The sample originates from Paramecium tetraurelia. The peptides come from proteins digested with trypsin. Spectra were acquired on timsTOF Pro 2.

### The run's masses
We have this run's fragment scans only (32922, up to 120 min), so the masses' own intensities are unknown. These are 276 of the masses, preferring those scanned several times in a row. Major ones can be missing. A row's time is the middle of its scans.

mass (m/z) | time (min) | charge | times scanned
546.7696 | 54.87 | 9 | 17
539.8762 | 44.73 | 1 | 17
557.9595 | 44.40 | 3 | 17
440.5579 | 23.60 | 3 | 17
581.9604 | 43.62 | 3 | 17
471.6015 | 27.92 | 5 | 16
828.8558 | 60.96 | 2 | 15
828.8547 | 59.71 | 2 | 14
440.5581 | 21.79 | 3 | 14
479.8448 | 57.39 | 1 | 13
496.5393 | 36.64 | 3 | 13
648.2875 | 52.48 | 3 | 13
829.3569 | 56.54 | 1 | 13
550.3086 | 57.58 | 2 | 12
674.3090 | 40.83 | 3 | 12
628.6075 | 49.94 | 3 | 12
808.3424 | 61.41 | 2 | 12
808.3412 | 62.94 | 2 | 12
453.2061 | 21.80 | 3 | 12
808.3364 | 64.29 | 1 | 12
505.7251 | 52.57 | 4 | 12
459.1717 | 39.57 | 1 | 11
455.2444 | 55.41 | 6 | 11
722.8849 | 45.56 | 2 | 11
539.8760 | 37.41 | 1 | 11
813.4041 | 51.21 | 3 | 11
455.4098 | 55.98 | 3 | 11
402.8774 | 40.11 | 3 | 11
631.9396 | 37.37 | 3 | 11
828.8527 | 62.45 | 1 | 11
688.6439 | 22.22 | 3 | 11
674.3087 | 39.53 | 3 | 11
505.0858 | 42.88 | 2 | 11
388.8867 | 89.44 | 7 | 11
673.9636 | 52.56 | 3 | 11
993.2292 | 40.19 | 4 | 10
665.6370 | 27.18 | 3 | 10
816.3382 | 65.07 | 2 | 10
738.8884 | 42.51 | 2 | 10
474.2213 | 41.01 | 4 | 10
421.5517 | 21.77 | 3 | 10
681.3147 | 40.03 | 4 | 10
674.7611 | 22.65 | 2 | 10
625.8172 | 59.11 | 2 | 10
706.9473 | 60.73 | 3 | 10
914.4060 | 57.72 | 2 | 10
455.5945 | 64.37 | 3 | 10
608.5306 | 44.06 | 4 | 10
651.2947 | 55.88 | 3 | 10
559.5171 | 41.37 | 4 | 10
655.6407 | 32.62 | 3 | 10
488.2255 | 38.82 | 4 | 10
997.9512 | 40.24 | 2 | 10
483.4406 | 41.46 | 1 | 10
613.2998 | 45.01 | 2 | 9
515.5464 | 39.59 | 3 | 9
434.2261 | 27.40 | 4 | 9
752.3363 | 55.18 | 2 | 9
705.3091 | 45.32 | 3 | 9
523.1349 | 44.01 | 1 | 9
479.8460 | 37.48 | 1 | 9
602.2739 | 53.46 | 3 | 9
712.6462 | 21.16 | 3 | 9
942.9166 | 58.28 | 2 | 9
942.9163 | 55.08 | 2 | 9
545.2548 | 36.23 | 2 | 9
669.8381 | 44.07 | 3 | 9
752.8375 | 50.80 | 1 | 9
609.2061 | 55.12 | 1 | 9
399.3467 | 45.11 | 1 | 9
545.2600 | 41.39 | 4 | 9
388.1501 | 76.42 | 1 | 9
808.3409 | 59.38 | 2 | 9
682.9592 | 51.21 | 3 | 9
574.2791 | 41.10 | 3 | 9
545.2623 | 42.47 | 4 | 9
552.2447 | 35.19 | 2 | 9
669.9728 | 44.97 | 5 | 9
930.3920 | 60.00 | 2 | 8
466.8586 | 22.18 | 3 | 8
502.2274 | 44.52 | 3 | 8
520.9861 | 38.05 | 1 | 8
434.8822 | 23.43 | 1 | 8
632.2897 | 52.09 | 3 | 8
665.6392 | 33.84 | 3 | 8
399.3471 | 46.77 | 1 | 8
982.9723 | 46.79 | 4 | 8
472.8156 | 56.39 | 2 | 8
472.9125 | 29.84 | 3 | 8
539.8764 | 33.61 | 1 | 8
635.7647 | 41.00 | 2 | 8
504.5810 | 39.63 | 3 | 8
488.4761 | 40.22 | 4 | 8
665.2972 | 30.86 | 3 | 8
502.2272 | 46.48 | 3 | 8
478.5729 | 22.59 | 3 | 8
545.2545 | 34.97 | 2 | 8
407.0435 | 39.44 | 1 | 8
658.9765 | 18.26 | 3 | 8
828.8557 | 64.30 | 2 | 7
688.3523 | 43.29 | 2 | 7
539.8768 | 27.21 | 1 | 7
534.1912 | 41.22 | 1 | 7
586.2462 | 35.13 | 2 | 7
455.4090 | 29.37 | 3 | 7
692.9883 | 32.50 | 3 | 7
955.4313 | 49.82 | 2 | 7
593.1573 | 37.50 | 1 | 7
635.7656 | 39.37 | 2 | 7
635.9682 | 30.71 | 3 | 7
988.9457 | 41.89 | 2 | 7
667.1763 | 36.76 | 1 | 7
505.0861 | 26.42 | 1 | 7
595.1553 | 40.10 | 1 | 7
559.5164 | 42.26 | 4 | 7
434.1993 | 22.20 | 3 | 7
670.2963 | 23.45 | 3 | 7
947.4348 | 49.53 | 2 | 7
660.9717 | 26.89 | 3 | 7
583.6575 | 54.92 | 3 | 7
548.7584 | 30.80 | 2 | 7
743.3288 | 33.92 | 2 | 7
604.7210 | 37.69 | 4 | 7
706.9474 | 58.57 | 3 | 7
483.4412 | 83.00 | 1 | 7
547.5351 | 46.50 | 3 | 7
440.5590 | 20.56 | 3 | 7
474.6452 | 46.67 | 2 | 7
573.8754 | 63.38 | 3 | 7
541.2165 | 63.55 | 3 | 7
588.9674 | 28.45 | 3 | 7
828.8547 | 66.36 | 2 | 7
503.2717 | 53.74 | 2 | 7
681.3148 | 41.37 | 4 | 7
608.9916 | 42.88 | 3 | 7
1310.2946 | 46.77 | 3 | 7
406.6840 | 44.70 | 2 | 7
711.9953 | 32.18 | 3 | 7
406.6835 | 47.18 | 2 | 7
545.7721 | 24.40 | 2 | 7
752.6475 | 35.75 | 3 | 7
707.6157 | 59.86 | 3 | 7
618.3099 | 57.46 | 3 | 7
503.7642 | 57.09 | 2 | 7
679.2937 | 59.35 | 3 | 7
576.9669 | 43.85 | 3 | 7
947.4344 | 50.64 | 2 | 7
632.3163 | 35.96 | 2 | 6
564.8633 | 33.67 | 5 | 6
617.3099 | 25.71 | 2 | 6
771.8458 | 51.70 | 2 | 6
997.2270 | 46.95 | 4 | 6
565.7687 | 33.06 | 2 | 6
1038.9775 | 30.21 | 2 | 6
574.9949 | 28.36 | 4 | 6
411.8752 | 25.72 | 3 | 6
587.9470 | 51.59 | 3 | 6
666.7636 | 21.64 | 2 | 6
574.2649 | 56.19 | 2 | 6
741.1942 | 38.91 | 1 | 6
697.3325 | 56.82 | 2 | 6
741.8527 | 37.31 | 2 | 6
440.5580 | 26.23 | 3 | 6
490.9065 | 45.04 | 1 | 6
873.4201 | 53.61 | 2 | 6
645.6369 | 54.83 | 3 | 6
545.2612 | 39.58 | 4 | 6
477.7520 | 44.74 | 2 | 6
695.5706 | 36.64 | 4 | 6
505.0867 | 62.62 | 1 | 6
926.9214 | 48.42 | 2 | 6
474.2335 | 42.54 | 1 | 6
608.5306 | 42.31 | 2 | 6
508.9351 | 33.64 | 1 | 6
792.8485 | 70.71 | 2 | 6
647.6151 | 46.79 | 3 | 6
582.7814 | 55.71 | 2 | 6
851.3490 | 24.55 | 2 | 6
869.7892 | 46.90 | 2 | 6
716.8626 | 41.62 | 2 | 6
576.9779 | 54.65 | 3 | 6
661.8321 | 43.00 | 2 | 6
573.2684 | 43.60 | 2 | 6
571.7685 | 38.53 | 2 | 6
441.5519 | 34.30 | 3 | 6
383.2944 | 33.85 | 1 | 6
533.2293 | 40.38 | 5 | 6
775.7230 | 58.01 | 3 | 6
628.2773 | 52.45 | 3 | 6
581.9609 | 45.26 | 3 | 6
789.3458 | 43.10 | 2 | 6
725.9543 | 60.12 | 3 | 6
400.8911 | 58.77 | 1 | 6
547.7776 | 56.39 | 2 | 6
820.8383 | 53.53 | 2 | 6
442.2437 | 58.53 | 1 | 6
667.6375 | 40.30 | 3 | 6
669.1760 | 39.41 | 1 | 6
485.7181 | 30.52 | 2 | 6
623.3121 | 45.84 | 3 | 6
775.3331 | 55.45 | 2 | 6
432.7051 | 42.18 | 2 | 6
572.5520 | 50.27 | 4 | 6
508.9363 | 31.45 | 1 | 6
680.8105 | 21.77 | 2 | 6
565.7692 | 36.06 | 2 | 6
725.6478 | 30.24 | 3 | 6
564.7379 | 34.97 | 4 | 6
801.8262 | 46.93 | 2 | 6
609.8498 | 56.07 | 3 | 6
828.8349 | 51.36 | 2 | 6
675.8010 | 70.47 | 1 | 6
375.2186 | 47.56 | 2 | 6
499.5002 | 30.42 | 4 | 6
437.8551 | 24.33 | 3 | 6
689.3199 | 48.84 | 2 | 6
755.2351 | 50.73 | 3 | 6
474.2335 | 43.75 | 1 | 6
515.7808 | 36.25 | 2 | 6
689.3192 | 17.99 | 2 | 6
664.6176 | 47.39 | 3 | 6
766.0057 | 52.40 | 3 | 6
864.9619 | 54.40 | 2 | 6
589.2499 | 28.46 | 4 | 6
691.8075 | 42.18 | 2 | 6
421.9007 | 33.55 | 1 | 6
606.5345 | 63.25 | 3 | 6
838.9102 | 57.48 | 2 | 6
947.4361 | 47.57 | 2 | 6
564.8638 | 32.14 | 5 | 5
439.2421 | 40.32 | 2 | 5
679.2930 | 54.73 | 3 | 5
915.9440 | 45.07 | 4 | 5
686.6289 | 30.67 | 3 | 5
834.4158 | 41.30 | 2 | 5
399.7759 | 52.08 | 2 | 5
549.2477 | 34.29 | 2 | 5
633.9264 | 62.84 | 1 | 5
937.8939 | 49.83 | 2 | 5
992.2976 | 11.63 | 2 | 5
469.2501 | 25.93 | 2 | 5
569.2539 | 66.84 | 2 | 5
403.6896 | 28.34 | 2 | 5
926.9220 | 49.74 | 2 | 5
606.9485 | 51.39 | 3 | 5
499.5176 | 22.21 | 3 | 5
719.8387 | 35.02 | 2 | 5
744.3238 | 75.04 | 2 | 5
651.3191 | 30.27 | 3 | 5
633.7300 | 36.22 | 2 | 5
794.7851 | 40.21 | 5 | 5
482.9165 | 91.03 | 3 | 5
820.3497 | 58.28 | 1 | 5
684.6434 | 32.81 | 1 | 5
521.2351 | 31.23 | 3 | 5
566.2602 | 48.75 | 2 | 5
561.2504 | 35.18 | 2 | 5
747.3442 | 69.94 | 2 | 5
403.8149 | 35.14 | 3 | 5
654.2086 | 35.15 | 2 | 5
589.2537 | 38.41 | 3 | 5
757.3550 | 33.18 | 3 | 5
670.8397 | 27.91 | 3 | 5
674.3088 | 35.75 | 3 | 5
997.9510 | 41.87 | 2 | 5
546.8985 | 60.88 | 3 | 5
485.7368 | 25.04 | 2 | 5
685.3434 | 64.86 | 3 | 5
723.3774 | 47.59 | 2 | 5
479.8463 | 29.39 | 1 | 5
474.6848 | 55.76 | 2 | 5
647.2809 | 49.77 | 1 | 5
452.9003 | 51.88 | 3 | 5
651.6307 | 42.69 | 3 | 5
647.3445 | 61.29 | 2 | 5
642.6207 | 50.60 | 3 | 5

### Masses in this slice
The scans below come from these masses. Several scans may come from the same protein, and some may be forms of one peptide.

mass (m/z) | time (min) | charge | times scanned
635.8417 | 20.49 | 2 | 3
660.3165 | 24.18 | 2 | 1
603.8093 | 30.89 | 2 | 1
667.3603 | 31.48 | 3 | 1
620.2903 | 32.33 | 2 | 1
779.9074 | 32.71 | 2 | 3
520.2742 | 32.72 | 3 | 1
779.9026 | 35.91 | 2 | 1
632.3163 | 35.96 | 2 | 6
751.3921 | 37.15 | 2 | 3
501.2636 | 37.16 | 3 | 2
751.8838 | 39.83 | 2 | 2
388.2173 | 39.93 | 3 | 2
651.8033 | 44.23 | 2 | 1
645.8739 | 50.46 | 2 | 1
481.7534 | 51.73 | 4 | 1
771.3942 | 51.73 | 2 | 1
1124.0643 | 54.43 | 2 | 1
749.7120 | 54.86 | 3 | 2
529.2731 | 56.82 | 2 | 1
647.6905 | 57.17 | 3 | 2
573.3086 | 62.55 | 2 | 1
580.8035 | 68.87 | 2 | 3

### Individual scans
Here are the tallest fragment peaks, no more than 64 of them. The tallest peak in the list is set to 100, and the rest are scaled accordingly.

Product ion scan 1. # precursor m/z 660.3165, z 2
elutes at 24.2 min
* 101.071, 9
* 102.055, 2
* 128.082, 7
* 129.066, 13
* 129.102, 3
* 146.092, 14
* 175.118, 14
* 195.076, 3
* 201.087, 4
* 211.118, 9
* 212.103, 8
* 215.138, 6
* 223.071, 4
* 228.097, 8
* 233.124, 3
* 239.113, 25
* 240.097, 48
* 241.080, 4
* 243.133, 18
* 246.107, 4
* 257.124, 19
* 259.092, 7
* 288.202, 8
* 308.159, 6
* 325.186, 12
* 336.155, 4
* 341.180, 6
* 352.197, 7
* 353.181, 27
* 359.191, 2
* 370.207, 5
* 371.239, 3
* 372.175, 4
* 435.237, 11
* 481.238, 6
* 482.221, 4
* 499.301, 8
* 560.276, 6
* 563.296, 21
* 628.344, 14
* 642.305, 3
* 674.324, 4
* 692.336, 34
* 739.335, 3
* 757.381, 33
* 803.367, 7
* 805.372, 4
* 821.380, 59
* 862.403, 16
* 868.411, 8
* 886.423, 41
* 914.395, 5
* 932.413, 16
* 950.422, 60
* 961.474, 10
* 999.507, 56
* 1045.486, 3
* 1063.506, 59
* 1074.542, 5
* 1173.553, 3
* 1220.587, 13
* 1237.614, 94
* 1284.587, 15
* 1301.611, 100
Top candidate: QQLEEEQM(ox)LR
Probability correct: 0.99
What each peak is:
- y1, 175.118
- y2, 288.202
- y3, 435.237
- y4, 563.296
- y5, 692.336
- y6, 821.380
- y7, 950.422
- y8, 1063.506
- b2, 257.124
- b3, 370.207
- y3-CH4SO, 371.239
- y5-H2O, 674.324
- y6-CH4SO, 757.381
- y6-H2O, 803.367
- y7-CH4SO, 886.423
- y7-H2O, 932.413
- y8-CH4SO, 999.507
- y8-H2O, 1045.486
- y9-H2O, 1173.553
- b2-H2O, 239.113
- b2-NH3, 240.097
- b3-H2O, 352.197
- b3-NH3, 353.181
- b4-H2O, 481.238
- b4-NH3, 482.221
- a1, 101.071
- internal LE-CO, 215.138
- internal EE-H2O, 241.080
- internal LE, 243.133
- internal EE, 259.092
- internal LEE, 372.175
- imm E, 102.055

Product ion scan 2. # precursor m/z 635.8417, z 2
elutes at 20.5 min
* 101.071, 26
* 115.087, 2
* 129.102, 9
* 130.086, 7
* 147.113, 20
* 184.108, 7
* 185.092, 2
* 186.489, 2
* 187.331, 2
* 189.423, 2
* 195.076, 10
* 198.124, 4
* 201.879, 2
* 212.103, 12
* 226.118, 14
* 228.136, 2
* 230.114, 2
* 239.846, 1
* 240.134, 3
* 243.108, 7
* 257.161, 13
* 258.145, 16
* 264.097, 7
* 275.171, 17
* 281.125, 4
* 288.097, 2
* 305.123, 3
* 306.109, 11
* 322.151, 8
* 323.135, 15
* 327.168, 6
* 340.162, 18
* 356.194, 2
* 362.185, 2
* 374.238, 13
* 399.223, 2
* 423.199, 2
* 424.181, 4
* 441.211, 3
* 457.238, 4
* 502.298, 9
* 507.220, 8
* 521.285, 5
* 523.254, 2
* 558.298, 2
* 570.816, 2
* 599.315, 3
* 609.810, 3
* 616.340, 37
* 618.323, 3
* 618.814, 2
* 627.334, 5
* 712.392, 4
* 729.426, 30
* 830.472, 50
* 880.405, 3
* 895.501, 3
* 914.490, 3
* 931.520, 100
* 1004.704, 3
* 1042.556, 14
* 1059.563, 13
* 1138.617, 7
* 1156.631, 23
Top candidate: NPQTTLNQVQK
Probability correct: 0.99
What each peak is:
- y1, 147.113
- y2, 275.171
- y3, 374.238
- y4, 502.298
- y5, 616.340
- y6, 729.426
- y7, 830.472
- y8, 931.520
- y10, 1156.631
- b2, 212.103
- b3, 340.162
- b4, 441.211
- y1-H2O, 129.102
- y1-NH3, 130.086
- y2-H2O, 257.161
- y2-NH3, 258.145
- y5-NH3, 599.315
- y6-NH3, 712.392
- y8-NH3, 914.490
- y9-NH3, 1042.556
- y9-H2O^2+, 521.285
- y10-H2O, 1138.617
- b2-NH3, 195.076
- b3-H2O, 322.151
- b3-NH3, 323.135
- b4-H2O, 423.199
- b4-NH3, 424.181
- a2, 184.108
- internal PQ-CO, 198.124
- internal PQ, 226.118
- internal LN, 228.136
- internal QT, 230.114
- internal NQ, 243.108
- internal PQT, 327.168
- internal LNQ, 356.194
- internal TLNQ, 457.238
- imm Q, 101.071

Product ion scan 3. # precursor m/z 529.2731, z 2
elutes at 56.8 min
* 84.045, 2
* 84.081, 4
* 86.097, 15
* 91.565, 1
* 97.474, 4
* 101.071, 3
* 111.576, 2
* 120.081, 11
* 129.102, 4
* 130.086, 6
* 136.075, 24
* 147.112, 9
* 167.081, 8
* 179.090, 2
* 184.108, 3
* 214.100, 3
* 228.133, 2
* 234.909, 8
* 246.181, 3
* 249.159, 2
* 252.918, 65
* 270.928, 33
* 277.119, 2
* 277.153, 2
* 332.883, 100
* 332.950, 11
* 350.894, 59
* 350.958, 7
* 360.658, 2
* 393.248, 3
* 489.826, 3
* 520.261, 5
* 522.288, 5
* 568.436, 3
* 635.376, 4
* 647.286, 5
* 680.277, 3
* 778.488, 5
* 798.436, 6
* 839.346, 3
Top candidate: QMYLEFVK
Probability correct: 0.99
What each peak is:
- y1, 147.112
- y2, 246.181
- y3, 393.248
- y4, 522.288
- y5, 635.376
- y6, 798.436
- y1-H2O, 129.102
- y1-NH3, 130.086
- b5-H2O, 647.286
- a1, 101.071
- precursor-H2O^2+, 520.261
- imm E-H2O, 84.045
- imm K-NH3, 84.081
- imm L/I, 86.097
- imm F, 120.081
- imm Y, 136.075

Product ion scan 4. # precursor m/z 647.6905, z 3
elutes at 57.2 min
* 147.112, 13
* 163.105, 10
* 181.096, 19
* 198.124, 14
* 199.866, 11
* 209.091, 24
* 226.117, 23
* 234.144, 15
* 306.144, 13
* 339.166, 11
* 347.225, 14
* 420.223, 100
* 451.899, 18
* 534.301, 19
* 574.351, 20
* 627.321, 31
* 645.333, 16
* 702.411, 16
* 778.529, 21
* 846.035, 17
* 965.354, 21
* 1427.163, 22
Top candidate: QPPPPQPQQQIQNILSK
Probability correct: 0.99
What each peak is:
- y1, 147.112
- y2, 234.144
- y3, 347.225
- y5, 574.351
- y6, 702.411
- b2, 226.117
- b4, 420.223
- b6, 645.333
- b2-NH3, 209.091
- b3-NH3, 306.144
- b6-H2O, 627.321
- a2, 198.124

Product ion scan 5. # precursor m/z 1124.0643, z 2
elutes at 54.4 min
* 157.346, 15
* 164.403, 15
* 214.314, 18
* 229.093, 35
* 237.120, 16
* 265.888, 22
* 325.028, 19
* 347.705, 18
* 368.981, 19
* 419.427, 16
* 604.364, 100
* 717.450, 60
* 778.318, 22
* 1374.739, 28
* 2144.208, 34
Top candidate: NNTTTNNNTNNDVIISGSILK
Probability correct: 0.60
Other possibilities: another sequence or form, probability 0.40
What each peak is:
- y6, 604.364
- y7, 717.450
- b2, 229.093

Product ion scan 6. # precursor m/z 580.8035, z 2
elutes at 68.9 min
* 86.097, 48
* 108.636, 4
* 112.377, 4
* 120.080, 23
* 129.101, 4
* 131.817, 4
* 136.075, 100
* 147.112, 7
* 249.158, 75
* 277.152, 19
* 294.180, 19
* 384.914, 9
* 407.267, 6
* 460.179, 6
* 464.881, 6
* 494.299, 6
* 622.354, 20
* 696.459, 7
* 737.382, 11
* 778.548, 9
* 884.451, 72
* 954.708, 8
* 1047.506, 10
Top candidate: LYFDQSIFK
Probability correct: 0.99
What each peak is:
- y1, 147.112
- y2, 294.180
- y3, 407.267
- y4, 494.299
- y5, 622.354
- y6, 737.382
- y7, 884.451
- y8, 1047.506
- b2, 277.152
- y1-H2O, 129.101
- a2, 249.158
- imm L/I, 86.097
- imm F, 120.080
- imm Y, 136.075

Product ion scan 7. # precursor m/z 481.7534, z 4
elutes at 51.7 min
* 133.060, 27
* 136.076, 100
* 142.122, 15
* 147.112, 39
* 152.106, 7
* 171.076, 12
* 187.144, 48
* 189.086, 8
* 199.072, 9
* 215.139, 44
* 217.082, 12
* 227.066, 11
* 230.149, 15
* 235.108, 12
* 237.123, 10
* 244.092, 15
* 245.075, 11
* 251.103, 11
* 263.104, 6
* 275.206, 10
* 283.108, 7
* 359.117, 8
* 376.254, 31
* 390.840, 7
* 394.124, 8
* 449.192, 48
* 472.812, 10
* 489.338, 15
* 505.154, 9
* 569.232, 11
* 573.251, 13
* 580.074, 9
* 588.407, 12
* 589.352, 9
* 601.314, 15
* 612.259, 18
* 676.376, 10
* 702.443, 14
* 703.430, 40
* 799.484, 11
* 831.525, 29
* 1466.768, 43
Top candidate: LTDQDYDEIKDVLTKK
Probability correct: 0.99
What each peak is:
- y1, 147.112
- y2, 275.206
- y3, 376.254
- y4, 489.338
- y5, 588.407
- y6, 703.430
- y7, 831.525
- y8^2+, 472.812
- y11^2+, 676.376
- y12, 1466.768
- b2, 215.139
- b5, 573.251
- a2, 187.144
- internal TD-CO, 189.086
- internal TD-H2O, 199.072
- internal TD, 217.082
- internal DE-H2O, 227.066
- internal TK, 230.149
- internal DQ, 244.092
- internal DE, 245.075
- internal DQD, 359.117
- internal DYD, 394.124
- imm Y, 136.076

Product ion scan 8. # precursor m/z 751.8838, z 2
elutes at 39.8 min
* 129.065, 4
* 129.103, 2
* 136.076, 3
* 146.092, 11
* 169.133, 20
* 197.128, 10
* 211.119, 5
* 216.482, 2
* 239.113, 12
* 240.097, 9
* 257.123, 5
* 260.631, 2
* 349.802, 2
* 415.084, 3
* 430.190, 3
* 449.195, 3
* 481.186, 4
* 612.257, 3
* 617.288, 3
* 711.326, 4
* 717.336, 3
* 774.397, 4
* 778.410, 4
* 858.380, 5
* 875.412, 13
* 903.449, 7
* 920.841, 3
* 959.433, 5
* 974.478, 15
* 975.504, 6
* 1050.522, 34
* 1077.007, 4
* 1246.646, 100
Top candidate: QQPVFQ(deam)QQTLER
Probability correct: 0.70
Other possibilities: QQPVFQQ(deam)QTLER, probability 0.05; QQPVFQQQ(deam)TLER, probability 0.05; another sequence or form, probability 0.20
What each peak is (first sequence):
- y6, 774.397
- y7, 903.449
- y8, 1050.522
- y10, 1246.646
- b2, 257.123
- b2-H2O, 239.113
- b2-NH3, 240.097
- internal PV-CO, 169.133
- internal PV, 197.128

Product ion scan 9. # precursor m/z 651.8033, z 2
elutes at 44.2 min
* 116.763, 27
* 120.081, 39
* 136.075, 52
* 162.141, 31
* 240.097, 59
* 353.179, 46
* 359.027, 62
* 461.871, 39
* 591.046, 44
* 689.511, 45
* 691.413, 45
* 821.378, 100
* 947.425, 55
Against scan 1, the neutral mass is about 17.03 Da lighter. The peaks in common include that scan's y6. Moved by the same mass: that scan's b2 to 240.097, b3 to 353.179.
Top candidate: (pyro)-QQLEEEQM(ox)LR
Probability correct: 0.90
What each peak is:
- y6, 821.378
- b2, 240.097
- b3, 353.179

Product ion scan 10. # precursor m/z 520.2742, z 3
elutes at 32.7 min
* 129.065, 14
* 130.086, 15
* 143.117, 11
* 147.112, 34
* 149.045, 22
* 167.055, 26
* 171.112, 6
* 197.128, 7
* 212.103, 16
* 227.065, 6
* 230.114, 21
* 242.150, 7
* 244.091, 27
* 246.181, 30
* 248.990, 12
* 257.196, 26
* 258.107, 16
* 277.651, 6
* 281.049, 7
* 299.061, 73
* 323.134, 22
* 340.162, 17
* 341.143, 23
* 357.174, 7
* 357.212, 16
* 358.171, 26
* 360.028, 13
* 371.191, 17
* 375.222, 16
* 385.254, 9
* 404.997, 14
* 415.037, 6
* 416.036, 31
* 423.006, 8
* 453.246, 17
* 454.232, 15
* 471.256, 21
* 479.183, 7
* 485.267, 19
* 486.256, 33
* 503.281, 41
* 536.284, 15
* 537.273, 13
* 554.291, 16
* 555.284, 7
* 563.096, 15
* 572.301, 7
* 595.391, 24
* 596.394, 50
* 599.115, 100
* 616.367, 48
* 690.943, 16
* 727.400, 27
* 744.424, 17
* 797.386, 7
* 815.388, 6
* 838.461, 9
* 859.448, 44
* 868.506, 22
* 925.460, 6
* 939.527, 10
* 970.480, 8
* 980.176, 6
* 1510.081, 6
Top candidate: QTQLTQDQIQEVK
Probability correct: 0.99
What each peak is:
- y1, 147.112
- y2, 246.181
- y3, 375.222
- y4, 503.281
- y5, 616.367
- y6, 744.424
- y7, 859.448
- b2, 230.114
- b3, 358.171
- b4, 471.256
- b5, 572.301
- b7, 815.388
- y1-NH3, 130.086
- y3-H2O, 357.212
- y4-H2O, 485.267
- y4-NH3, 486.256
- y6-NH3, 727.400
- y8-NH3, 970.480
- b2-H2O, 212.103
- b3-H2O, 340.162
- b3-NH3, 341.143
- b4-H2O, 453.246
- b4-NH3, 454.232
- b5-H2O, 554.291
- b5-NH3, 555.284
- b7-H2O, 797.386
- internal QL, 242.150
- internal QD, 244.091
- internal QE, 258.107
- internal DQI, 357.174
- internal IQE, 371.191

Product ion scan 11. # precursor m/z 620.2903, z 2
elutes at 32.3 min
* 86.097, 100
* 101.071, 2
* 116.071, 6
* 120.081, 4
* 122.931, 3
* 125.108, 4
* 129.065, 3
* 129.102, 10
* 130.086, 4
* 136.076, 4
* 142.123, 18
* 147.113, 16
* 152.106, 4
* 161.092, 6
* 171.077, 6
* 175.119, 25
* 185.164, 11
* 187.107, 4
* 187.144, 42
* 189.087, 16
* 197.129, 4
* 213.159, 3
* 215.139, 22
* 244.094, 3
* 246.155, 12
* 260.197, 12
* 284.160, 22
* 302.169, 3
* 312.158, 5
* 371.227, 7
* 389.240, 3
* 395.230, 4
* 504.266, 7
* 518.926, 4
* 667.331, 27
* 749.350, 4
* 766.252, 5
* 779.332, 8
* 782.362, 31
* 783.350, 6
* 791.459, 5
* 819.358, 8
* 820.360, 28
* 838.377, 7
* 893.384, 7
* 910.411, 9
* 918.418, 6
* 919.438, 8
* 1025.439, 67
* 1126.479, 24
Against scan 7, this peptide measures about 684.42 Da lighter. Recurring here: scan 7's b2 and y1. Shifted by that mass: that scan's y12 to 782.362 (y6 here).
Top candidate: LTDQDYDEIK
Probability correct: 0.99
What each peak is:
- y1, 147.113
- y2, 260.197
- y3, 389.240
- y4, 504.266
- y5, 667.331
- y6, 782.362
- y7, 910.411
- y8, 1025.439
- y9, 1126.479
- b2, 215.139
- y1-H2O, 129.102
- y1-NH3, 130.086
- y3-H2O, 371.227
- y7-NH3, 893.384
- b2-H2O, 197.129
- b3-H2O, 312.158
- a2, 187.144
- a3, 302.169
- internal DQ, 244.094
- imm L/I, 86.097
- imm Q, 101.071
- imm Y, 136.076

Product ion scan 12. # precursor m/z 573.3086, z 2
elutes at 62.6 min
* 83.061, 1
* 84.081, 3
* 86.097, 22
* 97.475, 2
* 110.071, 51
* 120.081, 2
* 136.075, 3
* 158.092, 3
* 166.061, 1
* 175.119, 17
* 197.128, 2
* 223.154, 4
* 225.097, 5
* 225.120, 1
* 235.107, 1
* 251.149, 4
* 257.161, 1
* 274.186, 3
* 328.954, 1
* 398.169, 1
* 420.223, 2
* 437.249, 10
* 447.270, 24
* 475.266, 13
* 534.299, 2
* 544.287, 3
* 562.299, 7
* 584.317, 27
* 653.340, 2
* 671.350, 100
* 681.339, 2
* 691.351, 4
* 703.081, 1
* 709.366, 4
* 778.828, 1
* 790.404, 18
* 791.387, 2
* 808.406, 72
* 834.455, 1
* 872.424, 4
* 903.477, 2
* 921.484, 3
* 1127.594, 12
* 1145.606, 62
Top candidate: (pyro)-QLLHSFYVR
Probability correct: 0.99
What each peak is:
- y1, 175.119
- y2, 274.186
- y3, 437.249
- y4, 584.317
- y5, 671.350
- y6, 808.406
- y7, 921.484
- b2, 225.120
- b4, 475.266
- b5, 562.299
- b6, 709.366
- b7, 872.424
- y1-NH3, 158.092
- y2-NH3, 257.161
- y3-NH3, 420.223
- y5-H2O, 653.340
- y6-H2O, 790.404
- y6-NH3, 791.387
- y7-H2O, 903.477
- b5-H2O, 544.287
- b6-H2O, 691.351
- a2, 197.128
- a4, 447.270
- a5, 534.299
- precursor, 1145.606
- internal LH-CO, 223.154
- internal HS, 225.097
- internal SF, 235.107
- internal LH, 251.149
- internal SFY, 398.169
- imm L/I, 86.097
- imm H, 110.071
- imm F, 120.081
- imm Y, 136.075

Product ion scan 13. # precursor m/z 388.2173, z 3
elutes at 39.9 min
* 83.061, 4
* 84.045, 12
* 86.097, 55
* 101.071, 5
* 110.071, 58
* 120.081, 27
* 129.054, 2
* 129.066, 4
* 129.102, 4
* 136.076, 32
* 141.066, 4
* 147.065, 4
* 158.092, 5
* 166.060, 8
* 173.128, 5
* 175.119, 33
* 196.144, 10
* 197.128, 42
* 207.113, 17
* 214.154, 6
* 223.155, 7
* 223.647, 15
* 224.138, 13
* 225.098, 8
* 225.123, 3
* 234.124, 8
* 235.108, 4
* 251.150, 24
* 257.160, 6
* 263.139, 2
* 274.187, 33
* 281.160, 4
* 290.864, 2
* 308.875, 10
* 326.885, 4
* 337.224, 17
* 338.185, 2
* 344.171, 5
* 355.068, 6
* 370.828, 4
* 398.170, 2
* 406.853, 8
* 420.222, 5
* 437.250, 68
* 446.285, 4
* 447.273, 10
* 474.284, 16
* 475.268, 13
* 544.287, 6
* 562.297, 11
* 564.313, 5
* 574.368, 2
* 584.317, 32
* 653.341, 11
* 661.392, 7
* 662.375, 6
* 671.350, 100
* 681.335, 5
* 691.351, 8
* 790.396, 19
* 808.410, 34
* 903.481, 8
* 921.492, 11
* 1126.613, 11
Compared with scan 12, this peptide measures about 17.03 Da heavier. The peaks in common include that scan's y1, y2, y3, y4, y5, y6 and y7.
Top candidate: QLLHSFYVR
Probability correct: 0.99
What each peak is:
- y1, 175.119
- y2, 274.187
- y3, 437.250
- y4, 584.317
- y5, 671.350
- y6, 808.410
- y7, 921.492
- y1-NH3, 158.092
- y2-NH3, 257.160
- y3-NH3, 420.222
- y5-H2O, 653.341
- y6-H2O, 790.396
- y7-H2O, 903.481
- b2-H2O, 224.138
- b2-NH3, 225.123
- b3-H2O, 337.224
- b4-H2O, 474.284
- b4-NH3, 475.268
- b5-NH3, 562.297
- b5-H2O^2+, 281.160
- a1, 101.071
- a2, 214.154
- internal SF-CO, 207.113
- internal LH-CO, 223.155
- internal HS, 225.098
- internal SF, 235.108
- internal LH, 251.150
- internal YV, 263.139
- internal LHS, 338.185
- internal SFY, 398.170
- imm Q-NH3, 84.045
- imm L/I, 86.097
- imm H, 110.071
- imm F, 120.081
- imm Y, 136.076

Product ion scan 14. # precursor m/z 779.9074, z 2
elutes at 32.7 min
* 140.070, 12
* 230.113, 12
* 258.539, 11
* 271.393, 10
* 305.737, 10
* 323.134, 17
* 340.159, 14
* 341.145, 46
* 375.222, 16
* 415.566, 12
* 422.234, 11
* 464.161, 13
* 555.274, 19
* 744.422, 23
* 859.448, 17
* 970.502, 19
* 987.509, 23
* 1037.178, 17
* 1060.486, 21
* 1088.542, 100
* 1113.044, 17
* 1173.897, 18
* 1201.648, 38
The same neutral mass as scan 10, at another charge and at about the same time. The peaks in common include that scan's b2, y3, y6 and y7.
Top candidate: QTQLTQDQIQEVK
Probability correct: 0.99
What each peak is:
- y3, 375.222
- y6, 744.422
- y7, 859.448
- y8, 987.509
- y10, 1201.648
- b2, 230.113
- b3-H2O, 340.159
- b3-NH3, 341.145
- b5-NH3, 555.274

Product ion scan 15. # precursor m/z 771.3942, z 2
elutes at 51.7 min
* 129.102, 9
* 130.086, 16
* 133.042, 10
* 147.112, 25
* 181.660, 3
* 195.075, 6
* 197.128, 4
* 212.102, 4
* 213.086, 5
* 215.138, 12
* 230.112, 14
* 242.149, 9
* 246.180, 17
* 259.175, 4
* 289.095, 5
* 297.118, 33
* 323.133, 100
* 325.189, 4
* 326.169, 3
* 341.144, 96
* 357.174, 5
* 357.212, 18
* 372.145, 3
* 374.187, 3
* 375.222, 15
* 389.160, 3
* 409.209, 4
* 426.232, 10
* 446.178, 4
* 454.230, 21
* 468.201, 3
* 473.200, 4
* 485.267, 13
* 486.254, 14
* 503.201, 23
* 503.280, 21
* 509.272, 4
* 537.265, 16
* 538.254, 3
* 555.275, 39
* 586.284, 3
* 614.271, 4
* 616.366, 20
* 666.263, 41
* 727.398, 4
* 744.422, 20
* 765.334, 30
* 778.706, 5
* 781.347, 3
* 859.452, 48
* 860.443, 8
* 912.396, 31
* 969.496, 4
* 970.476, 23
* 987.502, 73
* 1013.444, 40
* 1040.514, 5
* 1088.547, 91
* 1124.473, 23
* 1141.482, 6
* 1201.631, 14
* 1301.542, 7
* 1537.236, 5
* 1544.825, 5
Relative to scan 14, the neutral mass is about 17.03 Da lighter. Shared peaks include scan 14's y3, y6, y7, y8 and y10. Shifted by that mass: scan 14's b2 to 213.086.
Top candidate: (pyro)-QTQLTQDQIQEVK
Probability correct: 0.99
What each peak is:
- y1, 147.112
- y2, 246.180
- y3, 375.222
- y4, 503.280
- y5, 616.366
- y6, 744.422
- y7, 859.452
- y8, 987.502
- y9, 1088.547
- y10, 1201.631
- b2, 213.086
- b3, 341.144
- b4, 454.230
- b5, 555.275
- y1-H2O, 129.102
- y1-NH3, 130.086
- y3-H2O, 357.212
- y4-H2O, 485.267
- y4-NH3, 486.254
- y6-NH3, 727.398
- y8-H2O, 969.496
- y8-NH3, 970.476
- b2-H2O, 195.075
- b3-H2O, 323.133
- b5-H2O, 537.265
- b5-NH3, 538.254
- a4, 426.232
- internal LT-H2O, 197.128
- internal TQ-H2O, 212.102
- internal LT, 215.138
- internal TQ, 230.112
- internal QL, 242.149
- internal DQI, 357.174
- internal TQDQ, 473.200

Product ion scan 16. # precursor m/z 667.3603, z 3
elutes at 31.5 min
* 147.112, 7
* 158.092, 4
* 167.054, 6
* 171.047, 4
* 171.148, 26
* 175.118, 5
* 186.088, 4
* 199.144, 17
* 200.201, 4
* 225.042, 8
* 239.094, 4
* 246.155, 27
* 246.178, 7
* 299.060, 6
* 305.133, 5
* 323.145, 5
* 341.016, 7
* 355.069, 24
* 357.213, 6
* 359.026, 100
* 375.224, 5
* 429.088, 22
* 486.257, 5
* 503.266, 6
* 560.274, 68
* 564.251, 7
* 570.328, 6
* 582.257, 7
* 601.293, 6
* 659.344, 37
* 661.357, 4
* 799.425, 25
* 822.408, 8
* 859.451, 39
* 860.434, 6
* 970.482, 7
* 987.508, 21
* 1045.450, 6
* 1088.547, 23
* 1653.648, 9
Compared with scan 10, the neutral mass is about 441.26 Da heavier. Shared peaks include scan 10's y1, y2, y3 and y7. Shifted by that mass: scan 10's b3 to 799.425 (b7 here).
Top candidate: VVDKQTQLTQDQIQEVK
Probability correct: 0.99
What each peak is:
- y1, 147.112
- y2, 246.178
- y3, 375.224
- y7, 859.451
- y8, 987.508
- y9, 1088.547
- b2, 199.144
- b5, 570.328
- b7, 799.425
- y3-H2O, 357.213
- y4-NH3, 486.257
- y8-NH3, 970.482
- a2, 171.148
- precursor-H2O^3+, 661.357

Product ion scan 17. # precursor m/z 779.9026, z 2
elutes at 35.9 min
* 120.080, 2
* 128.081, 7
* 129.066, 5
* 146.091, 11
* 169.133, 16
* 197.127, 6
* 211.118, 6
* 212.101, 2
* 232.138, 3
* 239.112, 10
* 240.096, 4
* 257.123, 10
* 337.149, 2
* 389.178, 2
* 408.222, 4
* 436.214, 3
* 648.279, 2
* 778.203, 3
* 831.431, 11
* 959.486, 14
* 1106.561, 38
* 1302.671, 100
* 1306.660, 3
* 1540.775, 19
Top candidate: not identified

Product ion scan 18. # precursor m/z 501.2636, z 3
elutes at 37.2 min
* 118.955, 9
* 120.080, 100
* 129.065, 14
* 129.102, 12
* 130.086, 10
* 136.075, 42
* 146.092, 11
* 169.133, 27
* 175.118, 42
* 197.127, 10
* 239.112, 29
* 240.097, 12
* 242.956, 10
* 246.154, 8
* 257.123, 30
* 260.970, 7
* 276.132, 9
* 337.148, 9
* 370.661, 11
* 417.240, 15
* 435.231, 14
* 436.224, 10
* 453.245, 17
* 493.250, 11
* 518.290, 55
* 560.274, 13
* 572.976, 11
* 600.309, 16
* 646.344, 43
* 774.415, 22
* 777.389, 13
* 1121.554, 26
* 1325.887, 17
Top candidate: QQPVFQQQTLER
Probability correct: 0.99
What each peak is:
- y1, 175.118
- y3, 417.240
- y4, 518.290
- y5, 646.344
- y6, 774.415
- b2, 257.123
- b4, 453.245
- b5, 600.309
- b2-H2O, 239.112
- b2-NH3, 240.097
- b3-NH3, 337.148
- b4-H2O, 435.231
- b4-NH3, 436.224
- internal PV-CO, 169.133
- internal PV, 197.127
- internal FQ, 276.132
- imm F, 120.080

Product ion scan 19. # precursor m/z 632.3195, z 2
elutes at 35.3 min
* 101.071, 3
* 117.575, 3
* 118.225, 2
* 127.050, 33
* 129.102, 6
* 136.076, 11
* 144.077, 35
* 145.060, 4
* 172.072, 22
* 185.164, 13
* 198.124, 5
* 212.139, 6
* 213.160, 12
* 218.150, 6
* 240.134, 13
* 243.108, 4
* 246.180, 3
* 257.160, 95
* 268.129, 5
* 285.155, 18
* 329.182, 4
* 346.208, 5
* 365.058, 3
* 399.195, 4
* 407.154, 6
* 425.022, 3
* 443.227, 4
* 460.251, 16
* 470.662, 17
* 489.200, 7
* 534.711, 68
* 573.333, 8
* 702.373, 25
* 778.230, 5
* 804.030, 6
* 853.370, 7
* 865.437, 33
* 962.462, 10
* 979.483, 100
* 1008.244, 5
Top candidate: (cam)-NINYELNQAK
Probability correct: 0.85
Other possibilities: another sequence or form, probability 0.15
What each peak is:
- y2, 218.150
- y3, 346.208
- y4, 460.251
- y5, 573.333
- y6, 702.373
- y7, 865.437
- y8, 979.483
- b1, 172.072
- b2, 285.155
- b3, 399.195
- y1-H2O, 129.102
- y3-NH3, 329.182
- y4-NH3, 443.227
- y8-NH3, 962.462
- b2-NH3, 268.129
- a1, 144.077
- a2, 257.160
- internal NQ, 243.108
- internal NYE, 407.154
- imm Q, 101.071
- imm Y, 136.076

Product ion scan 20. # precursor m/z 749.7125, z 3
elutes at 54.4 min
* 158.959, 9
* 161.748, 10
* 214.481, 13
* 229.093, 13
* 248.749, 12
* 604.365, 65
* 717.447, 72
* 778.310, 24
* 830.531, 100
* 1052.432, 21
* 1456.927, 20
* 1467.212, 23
Top candidate: NNTTTNNNTNNDVIISGSILK
Probability correct: 0.60
Other possibilities: another sequence or form, probability 0.40
What each peak is:
- y6, 604.365
- y7, 717.447
- y8, 830.531
- b2, 229.093

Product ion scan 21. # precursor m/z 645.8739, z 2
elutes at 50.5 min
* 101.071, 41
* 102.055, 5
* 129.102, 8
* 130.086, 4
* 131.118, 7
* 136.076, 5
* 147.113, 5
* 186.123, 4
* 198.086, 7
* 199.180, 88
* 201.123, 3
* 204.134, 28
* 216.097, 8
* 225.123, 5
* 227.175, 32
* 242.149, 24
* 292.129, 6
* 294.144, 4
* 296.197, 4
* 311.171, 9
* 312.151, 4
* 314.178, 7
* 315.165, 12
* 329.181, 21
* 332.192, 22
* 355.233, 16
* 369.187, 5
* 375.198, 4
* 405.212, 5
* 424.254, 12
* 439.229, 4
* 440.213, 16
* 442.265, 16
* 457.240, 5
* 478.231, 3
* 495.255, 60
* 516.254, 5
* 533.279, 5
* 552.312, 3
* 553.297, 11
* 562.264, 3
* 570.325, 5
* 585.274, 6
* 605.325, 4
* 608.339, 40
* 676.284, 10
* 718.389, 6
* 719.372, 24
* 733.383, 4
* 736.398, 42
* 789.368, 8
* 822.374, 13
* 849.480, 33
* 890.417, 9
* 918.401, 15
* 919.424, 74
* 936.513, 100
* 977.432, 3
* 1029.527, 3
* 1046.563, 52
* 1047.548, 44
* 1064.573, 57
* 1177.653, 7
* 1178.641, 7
Top candidate: ILQSLQIYQGK
Probability correct: 0.99
What each peak is:
- y1, 147.113
- y2, 204.134
- y3, 332.192
- y4, 495.255
- y5, 608.339
- y6, 736.398
- y7, 849.480
- y8, 936.513
- y9, 1064.573
- y10, 1177.653
- b2, 227.175
- b3, 355.233
- b4, 442.265
- y1-H2O, 129.102
- y1-NH3, 130.086
- y2-H2O, 186.123
- y3-NH3, 315.165
- y4-NH3, 478.231
- y6-NH3, 719.372
- y9-H2O, 1046.563
- y9-NH3, 1047.548
- b4-H2O, 424.254
- a2, 199.180
- internal QS-H2O, 198.086
- internal SL, 201.123
- internal QS, 216.097
- internal LQ, 242.149
- internal YQ, 292.129
- internal LQS-H2O, 311.171
- internal LQS, 329.181
- internal QIY, 405.212
- internal QSLQ, 457.240
- imm Q, 101.071
- imm Y, 136.076

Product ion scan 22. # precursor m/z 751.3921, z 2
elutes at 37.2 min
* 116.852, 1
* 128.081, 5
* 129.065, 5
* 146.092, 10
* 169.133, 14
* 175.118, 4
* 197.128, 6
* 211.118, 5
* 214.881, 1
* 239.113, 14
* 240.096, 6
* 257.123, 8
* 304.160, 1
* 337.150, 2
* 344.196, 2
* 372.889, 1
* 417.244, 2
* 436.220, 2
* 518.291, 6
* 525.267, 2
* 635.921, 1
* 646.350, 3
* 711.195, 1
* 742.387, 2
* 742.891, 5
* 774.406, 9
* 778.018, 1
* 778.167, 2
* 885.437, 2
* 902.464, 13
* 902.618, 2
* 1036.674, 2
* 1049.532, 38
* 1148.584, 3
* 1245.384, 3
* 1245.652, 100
The same neutral mass as scan 18, in a different charge state and at about the same time. The peaks in common include scan 18's b2, y1, y3, y4, y5 and y6.
Top candidate: QQPVFQQQTLER
Probability correct: 0.99
What each peak is:
- y1, 175.118
- y2, 304.160
- y3, 417.244
- y4, 518.291
- y5, 646.350
- y6, 774.406
- y7, 902.464
- y8, 1049.532
- y8^2+, 525.267
- y10, 1245.652
- b2, 257.123
- y7-NH3, 885.437
- b2-H2O, 239.113
- b2-NH3, 240.096
- b3-NH3, 337.150
- b4-NH3, 436.220
- precursor-H2O^2+, 742.387
- internal PV-CO, 169.133
- internal PV, 197.128
- internal PVF, 344.196

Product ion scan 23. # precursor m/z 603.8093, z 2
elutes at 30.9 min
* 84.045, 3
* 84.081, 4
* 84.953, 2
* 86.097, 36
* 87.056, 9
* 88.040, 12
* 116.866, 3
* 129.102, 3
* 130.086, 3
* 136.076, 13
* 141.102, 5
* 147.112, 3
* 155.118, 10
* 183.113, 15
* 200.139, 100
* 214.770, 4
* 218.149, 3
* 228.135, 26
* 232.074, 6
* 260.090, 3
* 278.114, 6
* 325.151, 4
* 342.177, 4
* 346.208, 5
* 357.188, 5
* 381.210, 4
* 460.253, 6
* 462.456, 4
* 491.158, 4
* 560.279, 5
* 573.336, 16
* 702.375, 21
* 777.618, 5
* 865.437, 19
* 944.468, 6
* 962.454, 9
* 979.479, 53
Compared with scan 19, this peptide measures about 57.02 Da lighter. Recurring here: scan 19's y2, y3, y4, y5, y6, y7 and y8. Moved by the same mass: scan 19's b2 to 228.135, b3 to 342.177.
Top candidate: NINYELNQAK
Probability correct: 0.99
What each peak is:
- y1, 147.112
- y2, 218.149
- y3, 346.208
- y4, 460.253
- y5, 573.336
- y6, 702.375
- y7, 865.437
- y8, 979.479
- b2, 228.135
- b3, 342.177
- y1-H2O, 129.102
- y1-NH3, 130.086
- y8-NH3, 962.454
- b3-NH3, 325.151
- a1, 87.056
- a2, 200.139
- internal NY, 278.114
- imm E-H2O, 84.045
- imm K-NH3, 84.081
- imm L/I, 86.097
- imm Y, 136.076

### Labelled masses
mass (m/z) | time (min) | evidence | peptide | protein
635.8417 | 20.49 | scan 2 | NPQTTLNQVQK | PiggyBac transposable element-derived protein domain-containing protein (A0D1N4)
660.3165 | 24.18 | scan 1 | QQLEEEQM(ox)LR | PiggyBac transposable element-derived protein domain-containing protein (A0D1N4)
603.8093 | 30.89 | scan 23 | NINYELNQAK | PiggyBac transposable element-derived protein domain-containing protein (A0D1N4)
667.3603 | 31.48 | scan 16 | VVDKQTQLTQDQIQEVK | PiggyBac transposable element-derived protein domain-containing protein (A0D1N4)
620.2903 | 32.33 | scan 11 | LTDQDYDEIK | PiggyBac transposable element-derived protein domain-containing protein (A0D1N4)
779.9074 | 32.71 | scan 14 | QTQLTQDQIQEVK | PiggyBac transposable element-derived protein domain-containing protein (A0D1N4)
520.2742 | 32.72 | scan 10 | QTQLTQDQIQEVK | PiggyBac transposable element-derived protein domain-containing protein (A0D1N4)
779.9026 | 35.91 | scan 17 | no label | -
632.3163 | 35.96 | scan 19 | (cam)-NINYELNQAK | PiggyBac transposable element-derived protein domain-containing protein (A0D1N4)
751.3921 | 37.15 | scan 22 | QQPVFQQQTLER | PiggyBac transposable element-derived protein domain-containing protein (A0D1N4)
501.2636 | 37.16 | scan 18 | QQPVFQQQTLER | PiggyBac transposable element-derived protein domain-containing protein (A0D1N4)
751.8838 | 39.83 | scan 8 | QQPVFQ(deam)QQTLER (site uncertain) | PiggyBac transposable element-derived protein domain-containing protein (A0D1N4)
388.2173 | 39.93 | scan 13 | QLLHSFYVR | PiggyBac transposable element-derived protein domain-containing protein (A0D1N4)
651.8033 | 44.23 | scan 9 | (pyro)-QQLEEEQM(ox)LR | PiggyBac transposable element-derived protein domain-containing protein (A0D1N4)
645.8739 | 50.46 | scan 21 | ILQSLQIYQGK | PiggyBac transposable element-derived protein domain-containing protein (A0D1N4)
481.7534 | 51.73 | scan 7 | LTDQDYDEIKDVLTKK | PiggyBac transposable element-derived protein domain-containing protein (A0D1N4)
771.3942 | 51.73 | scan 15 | (pyro)-QTQLTQDQIQEVK | PiggyBac transposable element-derived protein domain-containing protein (A0D1N4)
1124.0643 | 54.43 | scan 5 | NNTTTNNNTNNDVIISGSILK (uncertain) | PiggyBac transposable element-derived protein domain-containing protein (A0D1N4), if the peptide is right
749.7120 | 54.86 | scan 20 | NNTTTNNNTNNDVIISGSILK (uncertain) | PiggyBac transposable element-derived protein domain-containing protein (A0D1N4), if the peptide is right
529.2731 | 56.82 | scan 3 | QMYLEFVK | PiggyBac transposable element-derived protein domain-containing protein (A0D1N4)
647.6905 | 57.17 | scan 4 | QPPPPQPQQQIQNILSK | PiggyBac transposable element-derived protein domain-containing protein (A0D1N4)
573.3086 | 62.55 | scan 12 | (pyro)-QLLHSFYVR | PiggyBac transposable element-derived protein domain-containing protein (A0D1N4)
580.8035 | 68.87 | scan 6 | LYFDQSIFK | PiggyBac transposable element-derived protein domain-containing protein (A0D1N4)

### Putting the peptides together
- Scans 1, 2, 3, 4, 6, 7, 8, 9, 10, 11, 12, 13, 14, 15, 16, 18, 19, 21, 22 and 23: 13 peptides of PiggyBac transposable element-derived protein domain-containing protein (GSPATT00012475001, A0D1N4). These scans cover residues 64-73, 95-110, 148-158, 244-260, 381-402, 518-526, 655-665, 695-711 and 839-855 of its 1085 residues. Scans 5 and 20 may belong here too.